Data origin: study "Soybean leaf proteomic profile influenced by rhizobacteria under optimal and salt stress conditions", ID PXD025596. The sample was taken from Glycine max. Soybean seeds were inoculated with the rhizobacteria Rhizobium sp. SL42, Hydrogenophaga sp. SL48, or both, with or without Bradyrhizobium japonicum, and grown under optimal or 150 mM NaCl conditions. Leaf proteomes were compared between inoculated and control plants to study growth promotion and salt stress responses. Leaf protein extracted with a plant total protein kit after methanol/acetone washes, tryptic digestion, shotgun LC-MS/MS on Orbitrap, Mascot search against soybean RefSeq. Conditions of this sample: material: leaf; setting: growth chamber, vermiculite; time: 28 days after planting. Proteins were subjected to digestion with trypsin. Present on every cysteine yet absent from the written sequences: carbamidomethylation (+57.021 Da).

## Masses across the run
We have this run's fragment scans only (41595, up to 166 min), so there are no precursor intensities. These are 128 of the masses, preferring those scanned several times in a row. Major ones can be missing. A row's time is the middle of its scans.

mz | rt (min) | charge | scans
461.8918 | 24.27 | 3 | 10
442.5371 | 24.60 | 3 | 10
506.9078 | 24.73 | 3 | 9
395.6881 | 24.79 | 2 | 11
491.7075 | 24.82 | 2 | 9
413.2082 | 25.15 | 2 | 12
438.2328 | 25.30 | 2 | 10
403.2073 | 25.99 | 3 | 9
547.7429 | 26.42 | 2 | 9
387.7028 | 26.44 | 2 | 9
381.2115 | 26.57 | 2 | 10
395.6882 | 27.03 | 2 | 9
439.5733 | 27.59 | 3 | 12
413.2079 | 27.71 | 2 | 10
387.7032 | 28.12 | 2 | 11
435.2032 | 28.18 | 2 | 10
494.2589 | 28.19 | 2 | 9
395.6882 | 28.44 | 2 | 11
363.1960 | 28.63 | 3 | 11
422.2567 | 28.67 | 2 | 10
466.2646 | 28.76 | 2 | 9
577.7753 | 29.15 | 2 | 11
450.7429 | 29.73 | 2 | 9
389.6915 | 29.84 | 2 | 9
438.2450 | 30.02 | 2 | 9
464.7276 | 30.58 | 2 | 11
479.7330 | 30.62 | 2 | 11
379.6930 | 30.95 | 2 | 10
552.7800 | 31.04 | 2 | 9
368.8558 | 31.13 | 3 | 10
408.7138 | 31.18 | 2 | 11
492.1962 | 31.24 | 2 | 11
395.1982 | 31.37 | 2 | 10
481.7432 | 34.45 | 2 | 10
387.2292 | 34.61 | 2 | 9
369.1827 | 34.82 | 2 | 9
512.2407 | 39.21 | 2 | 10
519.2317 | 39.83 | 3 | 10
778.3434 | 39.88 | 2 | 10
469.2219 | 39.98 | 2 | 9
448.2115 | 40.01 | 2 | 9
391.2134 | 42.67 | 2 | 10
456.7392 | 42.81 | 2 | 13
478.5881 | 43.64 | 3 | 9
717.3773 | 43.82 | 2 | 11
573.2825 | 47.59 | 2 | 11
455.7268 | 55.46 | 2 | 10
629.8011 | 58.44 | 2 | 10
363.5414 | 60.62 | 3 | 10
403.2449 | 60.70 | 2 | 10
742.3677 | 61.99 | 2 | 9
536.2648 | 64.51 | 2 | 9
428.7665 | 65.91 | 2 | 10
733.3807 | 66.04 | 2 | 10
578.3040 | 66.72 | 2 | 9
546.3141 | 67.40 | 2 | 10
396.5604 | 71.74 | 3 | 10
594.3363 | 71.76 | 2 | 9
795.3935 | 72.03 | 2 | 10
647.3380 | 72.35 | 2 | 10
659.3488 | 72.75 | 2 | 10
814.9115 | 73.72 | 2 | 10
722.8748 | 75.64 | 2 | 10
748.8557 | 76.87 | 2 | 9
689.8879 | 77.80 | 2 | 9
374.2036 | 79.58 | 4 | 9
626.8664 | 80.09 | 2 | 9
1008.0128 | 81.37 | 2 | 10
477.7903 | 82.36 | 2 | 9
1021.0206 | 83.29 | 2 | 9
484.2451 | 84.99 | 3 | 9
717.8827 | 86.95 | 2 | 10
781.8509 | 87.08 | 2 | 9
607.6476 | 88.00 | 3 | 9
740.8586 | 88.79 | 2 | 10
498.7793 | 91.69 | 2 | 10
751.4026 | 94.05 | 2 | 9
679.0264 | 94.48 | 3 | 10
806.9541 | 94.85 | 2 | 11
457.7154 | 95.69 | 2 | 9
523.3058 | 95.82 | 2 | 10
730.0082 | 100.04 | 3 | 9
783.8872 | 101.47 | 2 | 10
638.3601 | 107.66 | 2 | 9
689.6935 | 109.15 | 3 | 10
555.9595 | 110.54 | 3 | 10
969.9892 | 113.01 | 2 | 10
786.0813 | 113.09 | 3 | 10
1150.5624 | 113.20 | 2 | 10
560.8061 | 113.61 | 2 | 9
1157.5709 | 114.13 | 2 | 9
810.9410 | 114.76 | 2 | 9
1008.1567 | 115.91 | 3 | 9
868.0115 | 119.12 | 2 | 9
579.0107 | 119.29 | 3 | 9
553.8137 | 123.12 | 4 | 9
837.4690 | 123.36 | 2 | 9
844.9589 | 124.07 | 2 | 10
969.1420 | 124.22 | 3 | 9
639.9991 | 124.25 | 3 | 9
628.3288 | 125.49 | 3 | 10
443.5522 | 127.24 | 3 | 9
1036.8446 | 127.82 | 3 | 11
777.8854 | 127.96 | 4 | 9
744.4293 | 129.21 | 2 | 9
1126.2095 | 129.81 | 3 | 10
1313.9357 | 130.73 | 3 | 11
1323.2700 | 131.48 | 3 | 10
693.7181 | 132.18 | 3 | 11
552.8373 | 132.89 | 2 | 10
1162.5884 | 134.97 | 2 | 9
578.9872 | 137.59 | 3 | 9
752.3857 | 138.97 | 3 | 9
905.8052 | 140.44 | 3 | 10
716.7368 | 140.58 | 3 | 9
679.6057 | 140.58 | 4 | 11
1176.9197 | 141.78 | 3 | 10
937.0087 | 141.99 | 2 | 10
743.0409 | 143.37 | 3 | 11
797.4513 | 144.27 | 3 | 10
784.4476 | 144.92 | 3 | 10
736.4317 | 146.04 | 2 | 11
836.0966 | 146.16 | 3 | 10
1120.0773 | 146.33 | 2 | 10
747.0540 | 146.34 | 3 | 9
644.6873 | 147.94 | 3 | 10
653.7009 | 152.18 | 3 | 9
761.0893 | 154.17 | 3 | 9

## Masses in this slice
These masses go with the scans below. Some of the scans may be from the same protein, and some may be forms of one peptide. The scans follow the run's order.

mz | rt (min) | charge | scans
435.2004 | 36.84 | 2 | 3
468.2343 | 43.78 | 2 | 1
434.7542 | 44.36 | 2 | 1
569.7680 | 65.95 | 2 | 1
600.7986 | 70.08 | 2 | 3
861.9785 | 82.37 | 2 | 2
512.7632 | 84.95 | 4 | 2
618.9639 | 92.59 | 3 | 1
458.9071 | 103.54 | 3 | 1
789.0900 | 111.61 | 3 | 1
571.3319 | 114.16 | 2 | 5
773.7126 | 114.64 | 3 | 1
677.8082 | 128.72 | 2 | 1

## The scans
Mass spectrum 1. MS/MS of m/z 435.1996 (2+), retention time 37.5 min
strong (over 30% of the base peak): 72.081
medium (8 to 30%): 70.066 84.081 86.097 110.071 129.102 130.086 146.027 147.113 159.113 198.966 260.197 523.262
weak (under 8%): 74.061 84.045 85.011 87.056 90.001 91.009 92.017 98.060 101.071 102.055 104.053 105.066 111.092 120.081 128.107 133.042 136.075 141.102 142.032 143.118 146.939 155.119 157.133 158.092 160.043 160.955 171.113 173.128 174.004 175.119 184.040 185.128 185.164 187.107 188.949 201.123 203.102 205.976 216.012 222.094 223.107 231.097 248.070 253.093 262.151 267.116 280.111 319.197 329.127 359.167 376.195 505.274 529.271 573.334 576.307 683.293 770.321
Ranking:
* VSCFNSR [0.99]
From: Uncharacterized protein (LOC100794483, I1M4Y9)
Annotated peaks:
immonium V	72.081
immonium N	87.056
immonium F	120.081
immonium C(cam)	133.042
y1-NH3	158.092
a2	159.113
y1	175.119
b2	187.107
y2	262.151
b3-H2O	329.127
y3-NH3	359.167
y3	376.195
y4	523.262
y5	683.293
y6	770.321

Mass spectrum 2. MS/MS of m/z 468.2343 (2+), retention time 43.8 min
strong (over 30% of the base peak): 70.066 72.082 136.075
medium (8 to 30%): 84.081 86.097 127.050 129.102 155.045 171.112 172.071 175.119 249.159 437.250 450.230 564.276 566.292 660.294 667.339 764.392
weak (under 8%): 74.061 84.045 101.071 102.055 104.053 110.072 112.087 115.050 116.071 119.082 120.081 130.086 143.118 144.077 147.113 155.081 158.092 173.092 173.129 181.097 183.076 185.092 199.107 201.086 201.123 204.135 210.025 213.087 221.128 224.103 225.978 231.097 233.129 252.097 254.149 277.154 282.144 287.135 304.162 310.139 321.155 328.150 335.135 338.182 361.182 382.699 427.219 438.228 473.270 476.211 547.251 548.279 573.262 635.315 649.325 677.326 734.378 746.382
Ranking:
* GNPTEVYR [0.99]
From: Uncharacterized protein (LOC100794483, I1M4Y9)
Annotated peaks:
immonium P	70.066
immonium V	72.082
immonium T	74.061
immonium E-H2O	84.045
immonium E	102.055
immonium R-NH3	112.087
immonium Y	136.075
a2	144.077
b2-NH3	155.045
y1-NH3	158.092
int. PT-CO	171.112
b2	172.071
y1	175.119
int. PT-H2O	181.097
int. PT	199.107
int. TE-H2O	213.087
int. TE	231.097
b3-NH3	252.097
int. PTE-H2O	310.139
y2-NH3	321.155
int. PTE	328.150
y2	338.182
y6 2+	382.699
int. PTEV	427.219
y3	437.250
y4-H2O	548.279
y4	566.292
y5-H2O	649.325
y5	667.339
y6-H2O	746.382
y6	764.392
Probably mixed in: YLSPDADR [z=2] - b2 277.154, y3 361.182, y4 476.211, y5 573.262, y6 660.294

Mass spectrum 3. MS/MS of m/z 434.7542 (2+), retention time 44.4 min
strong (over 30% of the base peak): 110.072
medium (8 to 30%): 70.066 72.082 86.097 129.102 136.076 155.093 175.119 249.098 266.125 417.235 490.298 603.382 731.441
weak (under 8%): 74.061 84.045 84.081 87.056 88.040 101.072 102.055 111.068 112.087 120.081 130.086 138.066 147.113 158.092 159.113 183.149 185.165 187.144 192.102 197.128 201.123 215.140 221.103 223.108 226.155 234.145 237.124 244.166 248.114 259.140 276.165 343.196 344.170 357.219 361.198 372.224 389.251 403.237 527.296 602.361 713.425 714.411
Ranking:
* HQLTLTR [0.99]
From: Uncharacterized protein (LOC100794483, I1M4Y9)
Annotated peaks:
immonium T	74.061
immonium Q-NH3	84.045
immonium L/I	86.097
immonium Q	101.072
immonium H	110.072
immonium R-NH3	112.087
y1-NH3	158.092
y1	175.119
int. LT-CO	187.144
int. LT-H2O	197.128
int. LT	215.140
b2-H2O	248.114
b2-NH3	249.098
y2-NH3	259.140
b2	266.125
y2	276.165
int. QLT	343.196
y6-H2O 2+	357.219
b3-H2O	361.198
y3-NH3	372.224
y3	389.251
y4	490.298
y5	603.382
y6-H2O	713.425
y6-NH3	714.411
y6	731.441

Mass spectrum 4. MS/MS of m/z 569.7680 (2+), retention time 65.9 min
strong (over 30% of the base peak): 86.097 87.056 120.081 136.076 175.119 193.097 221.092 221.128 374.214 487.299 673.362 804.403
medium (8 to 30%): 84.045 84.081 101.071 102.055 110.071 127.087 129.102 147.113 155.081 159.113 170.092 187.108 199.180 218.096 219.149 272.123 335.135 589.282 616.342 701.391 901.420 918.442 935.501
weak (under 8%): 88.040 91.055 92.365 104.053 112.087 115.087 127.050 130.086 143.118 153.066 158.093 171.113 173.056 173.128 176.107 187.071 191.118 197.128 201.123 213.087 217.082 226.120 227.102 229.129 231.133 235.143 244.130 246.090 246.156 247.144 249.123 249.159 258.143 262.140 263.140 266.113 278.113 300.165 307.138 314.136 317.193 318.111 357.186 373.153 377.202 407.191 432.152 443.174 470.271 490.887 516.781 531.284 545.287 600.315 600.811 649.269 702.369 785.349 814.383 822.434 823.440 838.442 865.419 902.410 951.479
Ranking:
* GYNMGEIGAAR [0.99]
From: Uncharacterized protein (LOC100794483, I1M4Y9)
Annotated peaks:
immonium E-H2O	84.045
immonium L/I	86.097
immonium N	87.056
immonium E	102.055
immonium M	104.053
immonium R-NH3	112.087
immonium Y	136.076
int. IG-CO	143.118
y1-NH3	158.093
int. IG	171.113
y1	175.119
int. GE	187.071
a2	193.097
int. NM-CO	218.096
b2	221.092
y2-NH3	229.129
int. NM	246.090
y2	246.156
int. YN	278.113
y3-NH3	300.165
a3	307.138
y3	317.193
b3-NH3	318.111
b3	335.135
y4-NH3	357.186
y4	374.214
int. NMGE	432.152
y5-NH3	470.271
y5	487.299
y6	616.342
y7	673.362
y8	804.403
y9-NH3	901.420
y9	918.442

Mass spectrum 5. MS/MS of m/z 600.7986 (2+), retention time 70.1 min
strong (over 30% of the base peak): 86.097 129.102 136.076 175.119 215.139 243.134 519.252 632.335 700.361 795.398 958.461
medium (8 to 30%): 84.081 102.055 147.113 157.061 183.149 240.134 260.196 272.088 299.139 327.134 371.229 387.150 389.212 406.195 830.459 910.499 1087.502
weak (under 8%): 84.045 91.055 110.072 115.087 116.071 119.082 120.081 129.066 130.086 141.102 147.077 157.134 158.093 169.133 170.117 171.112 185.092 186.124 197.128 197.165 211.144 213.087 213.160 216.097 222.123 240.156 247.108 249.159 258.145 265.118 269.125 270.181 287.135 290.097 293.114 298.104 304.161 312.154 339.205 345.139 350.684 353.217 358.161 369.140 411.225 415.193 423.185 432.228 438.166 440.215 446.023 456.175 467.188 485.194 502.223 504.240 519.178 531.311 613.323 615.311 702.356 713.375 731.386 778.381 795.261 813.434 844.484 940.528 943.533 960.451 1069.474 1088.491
Ranking:
* LEYYLSQER [0.99]
From: Uncharacterized protein (LOC100794483, I1M4Y9)
Annotated peaks:
immonium E-H2O	84.045
immonium L/I	86.097
immonium E	102.055
immonium Y	136.076
y1-NH3	158.093
y1	175.119
a2	215.139
int. SQ	216.097
b2	243.134
int. EY-CO	265.118
y2-NH3	287.135
int. EY	293.114
int. YY-CO	299.139
y2	304.161
int. YY	327.134
int. SQE	345.139
b3	406.195
y3-NH3	415.193
int. EYY-H2O	438.166
int. YYL	440.215
int. EYY	456.175
y4-NH3	502.223
y4	519.252
y5-NH3	615.311
y5	632.335
y6	795.398
y7	958.461
y8	1087.502

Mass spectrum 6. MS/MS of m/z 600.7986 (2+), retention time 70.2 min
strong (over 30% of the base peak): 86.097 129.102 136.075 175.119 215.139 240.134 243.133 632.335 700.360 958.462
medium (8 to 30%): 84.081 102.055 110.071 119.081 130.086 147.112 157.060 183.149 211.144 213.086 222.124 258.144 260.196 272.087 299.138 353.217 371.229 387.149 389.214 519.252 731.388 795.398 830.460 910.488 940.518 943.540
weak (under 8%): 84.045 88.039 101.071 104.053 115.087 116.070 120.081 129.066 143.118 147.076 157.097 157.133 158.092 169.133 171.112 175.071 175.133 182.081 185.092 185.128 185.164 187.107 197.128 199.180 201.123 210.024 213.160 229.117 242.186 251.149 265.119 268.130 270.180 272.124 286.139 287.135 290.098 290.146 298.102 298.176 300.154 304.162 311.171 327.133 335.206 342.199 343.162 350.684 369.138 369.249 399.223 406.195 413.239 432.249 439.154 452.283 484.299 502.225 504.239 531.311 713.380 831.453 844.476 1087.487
Same precursor as scan 5 and at about the same time. The peaks in common include that scan's b2, b3, y1, y2, y4, y5, y6 and y7.
Ranking:
* LEYYLSQER [0.99]
From: Uncharacterized protein (LOC100794483, I1M4Y9)
Annotated peaks:
immonium E-H2O	84.045
immonium L/I	86.097
immonium Q	101.071
immonium E	102.055
immonium Y	136.075
y1-NH3	158.092
y1	175.119
a2	215.139
b2	243.133
y2-NH3	287.135
y2	304.162
b3	406.195
y4-NH3	502.225
y4	519.252
y5	632.335
y6	795.398
y7	958.462

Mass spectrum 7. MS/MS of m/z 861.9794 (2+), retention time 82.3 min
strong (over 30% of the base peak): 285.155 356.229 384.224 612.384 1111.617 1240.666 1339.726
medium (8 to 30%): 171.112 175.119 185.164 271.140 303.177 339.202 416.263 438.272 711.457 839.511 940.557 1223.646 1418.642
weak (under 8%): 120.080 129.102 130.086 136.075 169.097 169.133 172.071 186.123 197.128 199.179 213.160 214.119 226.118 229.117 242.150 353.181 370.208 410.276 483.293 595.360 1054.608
Ranking:
* LGNVVEGNTQVPVIQR [0.99]
From: Uncharacterized protein (LOC100794483, I1M4Y9)
Annotated peaks:
int. VP-CO	169.133
b2	171.112
int. GN	172.071
y1	175.119
int. VI-CO	185.164
int. NV-CO	186.123
int. VP	197.128
int. VI	213.160
int. NV	214.119
int. VE	229.117
int. IQ	242.150
int. GNV	271.140
b3	285.155
y2	303.177
a4	356.229
int. GNVV	370.208
b4	384.224
y3	416.263
int. PVIQ	438.272
b5	483.293
y5-NH3	595.360
y5	612.384
y6	711.457
y7	839.511
y8	940.557
y9	1054.608
y10	1111.617
y11-NH3	1223.646
y11	1240.666
y12	1339.726

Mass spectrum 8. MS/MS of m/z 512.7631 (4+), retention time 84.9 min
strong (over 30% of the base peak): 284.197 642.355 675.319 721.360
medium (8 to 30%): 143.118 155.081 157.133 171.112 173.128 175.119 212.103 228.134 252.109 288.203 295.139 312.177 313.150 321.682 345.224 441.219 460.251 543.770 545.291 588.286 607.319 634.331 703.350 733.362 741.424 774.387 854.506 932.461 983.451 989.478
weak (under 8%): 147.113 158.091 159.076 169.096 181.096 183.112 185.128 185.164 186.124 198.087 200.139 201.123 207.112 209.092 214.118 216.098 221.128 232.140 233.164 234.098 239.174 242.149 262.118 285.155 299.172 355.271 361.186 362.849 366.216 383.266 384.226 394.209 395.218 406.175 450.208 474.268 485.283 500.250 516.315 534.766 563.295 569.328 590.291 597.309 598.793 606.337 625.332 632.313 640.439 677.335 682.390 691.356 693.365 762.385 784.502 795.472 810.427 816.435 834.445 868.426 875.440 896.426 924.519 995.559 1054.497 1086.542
Ranking:
* GGHPTLASLQPGGTVSFEHR [0.99]
From: Uncharacterized protein (LOC100794483, I1M4Y9)
Annotated peaks:
y1-NH3	158.091
y1	175.119
int. GGT-H2O	198.087
int. PGG	212.103
int. GGT	216.098
b3-H2O	234.098
b3	252.109
y2	312.177
int. PGGT	313.150
b8 2+	361.186
y10 3+	362.849
y3	441.219
b5	450.208
y10-H2O 2+	534.766
y10 2+	543.770
b6	563.295
y4	588.286
y11-H2O 2+	598.793
a7	606.337
b7	634.331
y5	675.319
a8	693.365
b8-H2O	703.350
b8	721.360
y6	774.387
b9-H2O	816.435
b9	834.445
y7	875.440
y8	932.461
y9	989.478
y10	1086.542
Probably mixed in: AVLVPALEGR [z=2] - b2 171.112, y2 232.140, b3 284.197, b4 383.266, y4 474.268, y6 642.355, y7 741.424, y8 854.506

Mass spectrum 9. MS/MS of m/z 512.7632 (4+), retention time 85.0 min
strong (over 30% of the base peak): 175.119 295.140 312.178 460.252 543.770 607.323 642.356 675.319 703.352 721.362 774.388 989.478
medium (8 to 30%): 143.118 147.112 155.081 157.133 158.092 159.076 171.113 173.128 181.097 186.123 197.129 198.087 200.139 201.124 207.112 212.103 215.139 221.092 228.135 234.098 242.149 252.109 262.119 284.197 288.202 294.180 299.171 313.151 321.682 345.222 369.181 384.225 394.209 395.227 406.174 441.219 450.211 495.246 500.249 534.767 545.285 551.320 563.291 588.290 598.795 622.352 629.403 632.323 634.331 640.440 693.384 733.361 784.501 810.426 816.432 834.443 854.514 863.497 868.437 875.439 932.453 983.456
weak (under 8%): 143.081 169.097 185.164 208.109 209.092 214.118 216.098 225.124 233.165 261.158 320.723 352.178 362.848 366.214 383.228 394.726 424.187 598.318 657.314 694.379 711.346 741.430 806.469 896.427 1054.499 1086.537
The same precursor as scan 8 and at about the same time. Shared peaks include scan 8's y5, y6, y7, y8, y9, y10, y10 2+ and y10 3+.
Ranking:
* GGHPTLASLQPGGTVSFEHR [0.99]
From: Uncharacterized protein (LOC100794483, I1M4Y9)
Annotated peaks:
int. PG	155.081
y1-NH3	158.092
int. AS	159.076
int. SL-CO	173.128
y1	175.119
int. TL-H2O	197.129
int. GGT-H2O	198.087
int. SL	201.124
int. PGG	212.103
int. TL	215.139
int. GGT	216.098
b3-H2O	234.098
int. LQ	242.149
b3	252.109
y2	312.178
int. PGGT	313.151
b8-H2O 2+	352.178
y10 3+	362.848
int. PTLA	383.228
y3	441.219
b5	450.211
y9 2+	495.246
y10-H2O 2+	534.767
y10 2+	543.770
b6-H2O	545.285
b6	563.291
y4	588.290
y11-H2O 2+	598.795
b7	634.331
y5-H2O	657.314
y5	675.319
b8-H2O	703.352
b8	721.362
y6	774.388
b9-H2O	816.432
b9	834.443
y7	875.439
y8	932.453
y9	989.478
y10	1086.537
Probably mixed in: AVLVPALEGR [z=2] - b2 171.113, b3 284.197, y6 642.356, y7 741.430, y8 854.514

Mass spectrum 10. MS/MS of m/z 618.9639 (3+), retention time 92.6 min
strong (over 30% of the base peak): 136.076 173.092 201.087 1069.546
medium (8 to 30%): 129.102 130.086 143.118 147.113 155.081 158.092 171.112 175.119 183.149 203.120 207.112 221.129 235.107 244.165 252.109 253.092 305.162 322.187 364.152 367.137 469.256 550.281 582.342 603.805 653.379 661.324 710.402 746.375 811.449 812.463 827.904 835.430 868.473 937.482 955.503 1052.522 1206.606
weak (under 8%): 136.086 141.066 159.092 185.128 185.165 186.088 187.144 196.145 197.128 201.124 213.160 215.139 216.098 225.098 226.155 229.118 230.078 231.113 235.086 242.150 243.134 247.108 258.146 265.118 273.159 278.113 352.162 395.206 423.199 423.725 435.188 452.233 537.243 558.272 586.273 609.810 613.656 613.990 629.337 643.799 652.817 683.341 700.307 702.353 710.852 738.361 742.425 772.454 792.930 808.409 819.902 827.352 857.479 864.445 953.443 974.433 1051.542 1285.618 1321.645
Ranking:
* AEYAVDHNSGTGALFFR [0.99]
From: Uncharacterized protein (LOC100794483, I1M4Y9)
Annotated peaks:
immonium Y	136.076
int. AV-CO	143.118
y1-NH3	158.092
int. AV	171.112
a2	173.092
y1	175.119
int. AL	185.128
b2	201.087
int. YA-CO	207.112
int. GTG	216.098
int. DH-CO	225.098
int. YA	235.107
int. GAL	242.150
int. HN	252.109
int. DH	253.092
y2-NH3	305.162
y2	322.187
int. VDH	352.162
b3	364.152
int. DHN	367.137
int. AVDH	423.199
b4	435.188
y3-NH3	452.233
y3	469.256
y4	582.342
y11 2+	603.805
y12-NH3 2+	652.817
y5	653.379
y12 2+	661.324
y6	710.402
y13 2+	710.852
y14 2+	746.375
y7	811.449
y15 2+	827.904
y8	868.473
y9-H2O	937.482
y9	955.503
y10-H2O	1051.542
y10-NH3	1052.522
y10	1069.546
y11	1206.606
y12	1321.645

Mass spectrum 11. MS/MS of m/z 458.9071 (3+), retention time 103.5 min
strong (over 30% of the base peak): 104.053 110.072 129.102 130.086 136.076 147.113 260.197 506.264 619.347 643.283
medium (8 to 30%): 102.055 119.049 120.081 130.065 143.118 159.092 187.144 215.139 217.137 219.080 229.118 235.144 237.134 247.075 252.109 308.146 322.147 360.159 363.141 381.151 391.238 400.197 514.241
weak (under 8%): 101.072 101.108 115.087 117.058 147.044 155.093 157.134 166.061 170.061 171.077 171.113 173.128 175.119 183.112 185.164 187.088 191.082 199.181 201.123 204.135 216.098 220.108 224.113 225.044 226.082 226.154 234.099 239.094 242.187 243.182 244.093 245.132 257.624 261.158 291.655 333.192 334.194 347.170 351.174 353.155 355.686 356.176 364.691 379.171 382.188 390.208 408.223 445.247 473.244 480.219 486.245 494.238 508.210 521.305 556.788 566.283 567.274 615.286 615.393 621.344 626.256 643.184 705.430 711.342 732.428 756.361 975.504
Ranking:
* YVHNEILDMLK [0.99]
From: Uncharacterized protein (LOC100794483, I1M4Y9)
Annotated peaks:
immonium K	101.108
immonium E	102.055
immonium M	104.053
immonium H	110.072
y1-H2O	129.102
y1-NH3	130.086
immonium Y	136.076
y1	147.113
int. LD-CO	201.123
int. NE-CO	216.098
int. ML-CO	217.137
int. DM-CO	219.080
int. HN-CO	224.113
int. NE-H2O	226.082
int. LD	229.118
a2	235.144
int. VH	237.134
y2-H2O	242.187
int. NE	244.093
int. ML	245.132
int. DM	247.075
int. HN	252.109
b4 2+	257.624
y2	260.197
b5 2+	322.147
int. VHN	351.174
int. LDM	360.159
int. HNE-H2O	363.141
int. HNE	381.151
b3-H2O	382.188
y3	391.238
b3	400.197
int. ILDM	473.244
int. VHNE	480.219
a4	486.245
int. HNEI	494.238
y4	506.264
b4	514.241
y9 2+	556.788
a5	615.286
y5	619.347
b5-NH3	626.256
b5	643.283
y6	732.428
b6	756.361

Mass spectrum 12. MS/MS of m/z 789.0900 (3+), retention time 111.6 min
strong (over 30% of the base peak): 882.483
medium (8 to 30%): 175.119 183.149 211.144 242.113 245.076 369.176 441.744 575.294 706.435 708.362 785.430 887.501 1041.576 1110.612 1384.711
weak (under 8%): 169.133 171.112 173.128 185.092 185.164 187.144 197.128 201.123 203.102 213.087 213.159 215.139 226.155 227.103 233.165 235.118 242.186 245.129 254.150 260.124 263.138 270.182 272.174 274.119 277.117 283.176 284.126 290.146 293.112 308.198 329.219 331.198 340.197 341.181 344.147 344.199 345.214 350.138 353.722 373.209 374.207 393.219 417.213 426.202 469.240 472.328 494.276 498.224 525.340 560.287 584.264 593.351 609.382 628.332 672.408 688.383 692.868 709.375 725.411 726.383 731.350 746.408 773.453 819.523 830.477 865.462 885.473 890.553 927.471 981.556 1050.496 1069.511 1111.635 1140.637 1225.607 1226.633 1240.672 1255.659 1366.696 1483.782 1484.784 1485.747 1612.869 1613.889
Ranking:
* KLSPVFTGGPGVDEVPPIWVDR [0.99]
From: Uncharacterized protein (LOC100794483, I1M4Y9)
Annotated peaks:
int. PV-CO	169.133
int. LS-CO	173.128
y1	175.119
int. PI-CO	183.149
int. SP	185.092
int. PV	197.128
int. LS	201.123
int. PI	211.144
b2	242.186
int. DE	245.076
int. PGV	254.150
y2	290.146
int. PPI	308.198
b3	329.219
int. VDE	344.147
int. PVF	344.199
int. PGVD	369.176
y6 2+	393.219
y7 2+	441.744
int. PPIW	494.276
int. PGVDE	498.224
b5	525.340
y4	575.294
b13 2+	628.332
b6	672.408
y5	688.383
b14 2+	692.868
b7	773.453
y6	785.430
b8	830.477
y7-NH3	865.462
y7	882.483
b9	887.501
y8	981.556
b11	1041.576
b12	1140.637
y10	1225.607
b13	1255.659
b14-H2O	1366.696
b14	1384.711
b15	1483.782
b15 M+1	1484.784
Probably mixed in: TTGIVLDSGDGVSHTVPIYEGYALPHAILR [z=4] - b2 203.102, b3 260.124, b4 373.209, y4 472.328, y5 609.382, y6 706.435, y7 819.523, y8 890.553

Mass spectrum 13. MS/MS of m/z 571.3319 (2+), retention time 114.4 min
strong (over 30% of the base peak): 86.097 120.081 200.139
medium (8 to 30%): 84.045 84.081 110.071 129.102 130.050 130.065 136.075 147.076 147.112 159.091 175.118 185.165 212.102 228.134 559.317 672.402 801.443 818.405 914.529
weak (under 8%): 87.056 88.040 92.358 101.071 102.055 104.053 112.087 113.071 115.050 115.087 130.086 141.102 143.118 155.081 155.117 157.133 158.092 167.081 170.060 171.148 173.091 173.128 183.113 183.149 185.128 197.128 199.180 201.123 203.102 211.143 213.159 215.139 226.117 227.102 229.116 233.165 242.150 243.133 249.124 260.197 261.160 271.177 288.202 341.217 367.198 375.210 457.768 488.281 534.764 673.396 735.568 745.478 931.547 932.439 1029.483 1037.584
Ranking:
* NILELAAELR [0.99]
From: Uncharacterized protein (LOC100794483, I1M4Y9)
Annotated peaks:
immonium E-H2O	84.045
immonium L/I	86.097
a1	87.056
immonium E	102.055
immonium R-NH3	112.087
int. LA-CO	157.133
y1-NH3	158.092
y1	175.118
int. LA	185.128
a2	200.139
int. LE-CO	215.139
b2	228.134
int. LE	243.133
y2-NH3	271.177
y2	288.202
b3	341.217
y8 2+	457.768
y4	488.281
y5	559.317
y6	672.402
y7	801.443
y8	914.529

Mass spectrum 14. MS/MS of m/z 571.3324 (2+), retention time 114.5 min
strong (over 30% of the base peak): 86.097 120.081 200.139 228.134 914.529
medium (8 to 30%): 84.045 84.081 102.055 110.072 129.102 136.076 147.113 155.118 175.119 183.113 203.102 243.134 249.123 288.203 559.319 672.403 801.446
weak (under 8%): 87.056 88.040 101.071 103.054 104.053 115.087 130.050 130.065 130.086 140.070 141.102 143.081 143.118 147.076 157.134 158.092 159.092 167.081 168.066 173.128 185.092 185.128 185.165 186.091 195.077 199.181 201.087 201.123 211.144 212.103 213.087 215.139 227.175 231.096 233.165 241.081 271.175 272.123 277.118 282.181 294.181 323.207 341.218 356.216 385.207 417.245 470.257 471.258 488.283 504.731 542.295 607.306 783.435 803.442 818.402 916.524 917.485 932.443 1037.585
The same precursor as scan 13 and at about the same time. Recurring here: scan 13's b3, y1, y2, y4, y5, y6, y7 and y8.
Ranking:
* NILELAAELR [0.99]
From: Uncharacterized protein (LOC100794483, I1M4Y9)
Annotated peaks:
immonium E-H2O	84.045
immonium L/I	86.097
a1	87.056
immonium E	102.055
int. AA-CO	115.087
int. AA	143.081
int. LA-CO	157.134
y1-NH3	158.092
y1	175.119
int. LA	185.128
int. IL-CO	199.181
a2	200.139
int. AE	201.087
int. LE-CO	215.139
int. IL	227.175
b2	228.134
int. LE	243.134
y2-NH3	271.175
int. AAE	272.123
y2	288.203
b3-H2O	323.207
b3	341.218
int. ILE	356.216
int. ELAA	385.207
y3	417.245
b4	470.257
y4-NH3	471.258
y4	488.283
y5-NH3	542.295
y5	559.319
y6	672.403
y7-H2O	783.435
y7	801.446
y8	914.529

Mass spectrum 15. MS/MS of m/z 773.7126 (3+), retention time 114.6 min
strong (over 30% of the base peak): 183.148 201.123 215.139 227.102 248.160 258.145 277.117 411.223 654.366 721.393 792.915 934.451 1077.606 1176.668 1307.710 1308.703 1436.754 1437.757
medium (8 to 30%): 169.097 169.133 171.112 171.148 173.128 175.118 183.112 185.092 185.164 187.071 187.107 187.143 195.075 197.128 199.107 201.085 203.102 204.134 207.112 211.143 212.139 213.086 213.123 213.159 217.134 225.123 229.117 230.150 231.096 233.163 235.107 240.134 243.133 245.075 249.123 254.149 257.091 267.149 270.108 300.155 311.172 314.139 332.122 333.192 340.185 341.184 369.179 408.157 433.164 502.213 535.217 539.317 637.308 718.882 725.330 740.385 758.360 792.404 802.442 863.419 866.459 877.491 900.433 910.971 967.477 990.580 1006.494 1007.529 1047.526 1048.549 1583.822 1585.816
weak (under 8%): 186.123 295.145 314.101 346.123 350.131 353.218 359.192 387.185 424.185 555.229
Ranking:
* VGTEDSFFEMVSLRPGGVYTK [0.98]
From: Uncharacterized protein (LOC100794483, I1M4Y9)
Annotated peaks:
a3	230.150
b3-H2O	240.134
y2	248.160
b3	258.145
int. PGGV	311.172
int. DSF-H2O	332.122
int. TED	346.123
int. DSF	350.131
a4	359.192
b4-H2O	369.179
b4	387.185
int. FEM	408.157
y3	411.223
int. FFE	424.185
b5	502.213
int. FFEM	555.229
y12 2+	654.366
y13 2+	718.882
y7	721.393
y14 2+	792.404
y8	877.491
y9	990.580
y10	1077.606
y11	1176.668
y12	1307.710
y12 M+1	1308.703
y13	1436.754
y13 M+1	1437.757
y14	1583.822

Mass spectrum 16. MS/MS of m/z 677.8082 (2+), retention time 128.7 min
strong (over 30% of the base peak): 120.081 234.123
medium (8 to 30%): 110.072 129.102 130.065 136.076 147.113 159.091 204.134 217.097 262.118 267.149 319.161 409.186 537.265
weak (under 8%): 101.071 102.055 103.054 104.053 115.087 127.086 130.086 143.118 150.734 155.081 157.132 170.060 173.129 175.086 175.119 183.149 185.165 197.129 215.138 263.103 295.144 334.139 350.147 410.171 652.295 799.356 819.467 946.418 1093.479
Ranking:
* NFFFFDAFDGK [0.99]
From: Ubiquitin-like 1-activating enzyme E1A (LOC100807922, I1K6N8)
Annotated peaks:
immonium F	120.081
y1-H2O	129.102
y1-NH3	130.086
y1	147.113
y2	204.134
a2	234.123
b2	262.118
int. FD	263.103
int. FF-CO	267.149
int. FF	295.144
y3	319.161
int. FDA	334.139
b3	409.186
int. FFD	410.171
y5	537.265
y6	652.295
y7	799.356
y8	946.418

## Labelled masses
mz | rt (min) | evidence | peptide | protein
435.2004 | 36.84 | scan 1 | VSCFNSR | Uncharacterized protein (I1M4Y9)
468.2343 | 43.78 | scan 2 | GNPTEVYR | Uncharacterized protein (I1M4Y9)
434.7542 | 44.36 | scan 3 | HQLTLTR | Uncharacterized protein (I1M4Y9)
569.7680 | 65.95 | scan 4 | GYNMGEIGAAR | Uncharacterized protein (I1M4Y9)
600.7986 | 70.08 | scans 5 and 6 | LEYYLSQER | Uncharacterized protein (I1M4Y9)
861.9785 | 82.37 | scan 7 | LGNVVEGNTQVPVIQR | Uncharacterized protein (I1M4Y9)
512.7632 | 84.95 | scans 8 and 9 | GGHPTLASLQPGGTVSFEHR | Uncharacterized protein (I1M4Y9)
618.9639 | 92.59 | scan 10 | AEYAVDHNSGTGALFFR | Uncharacterized protein (I1M4Y9)
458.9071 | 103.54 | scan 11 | YVHNEILDMLK | Uncharacterized protein (I1M4Y9)
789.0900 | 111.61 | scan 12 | KLSPVFTGGPGVDEVPPIWVDR | Uncharacterized protein (I1M4Y9)
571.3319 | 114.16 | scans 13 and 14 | NILELAAELR | Uncharacterized protein (I1M4Y9)
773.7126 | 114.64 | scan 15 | VGTEDSFFEMVSLRPGGVYTK | Uncharacterized protein (I1M4Y9)
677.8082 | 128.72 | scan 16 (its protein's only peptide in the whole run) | NFFFFDAFDGK | Ubiquitin-like 1-activating enzyme E1A (I1K6N8) (rests on one peptide)

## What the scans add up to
- Scans 1, 2, 3, 4, 5, 6, 7, 8, 9, 10, 11, 12, 13, 14 and 15: 12 peptides of Uncharacterized protein (LOC100794483, I1M4Y9). These scans cover residues 168-188, 262-270, 287-297, 359-374, 448-467, 516-544, 653-659, 707-727, 753-760 and 779-795 of its 800 residues.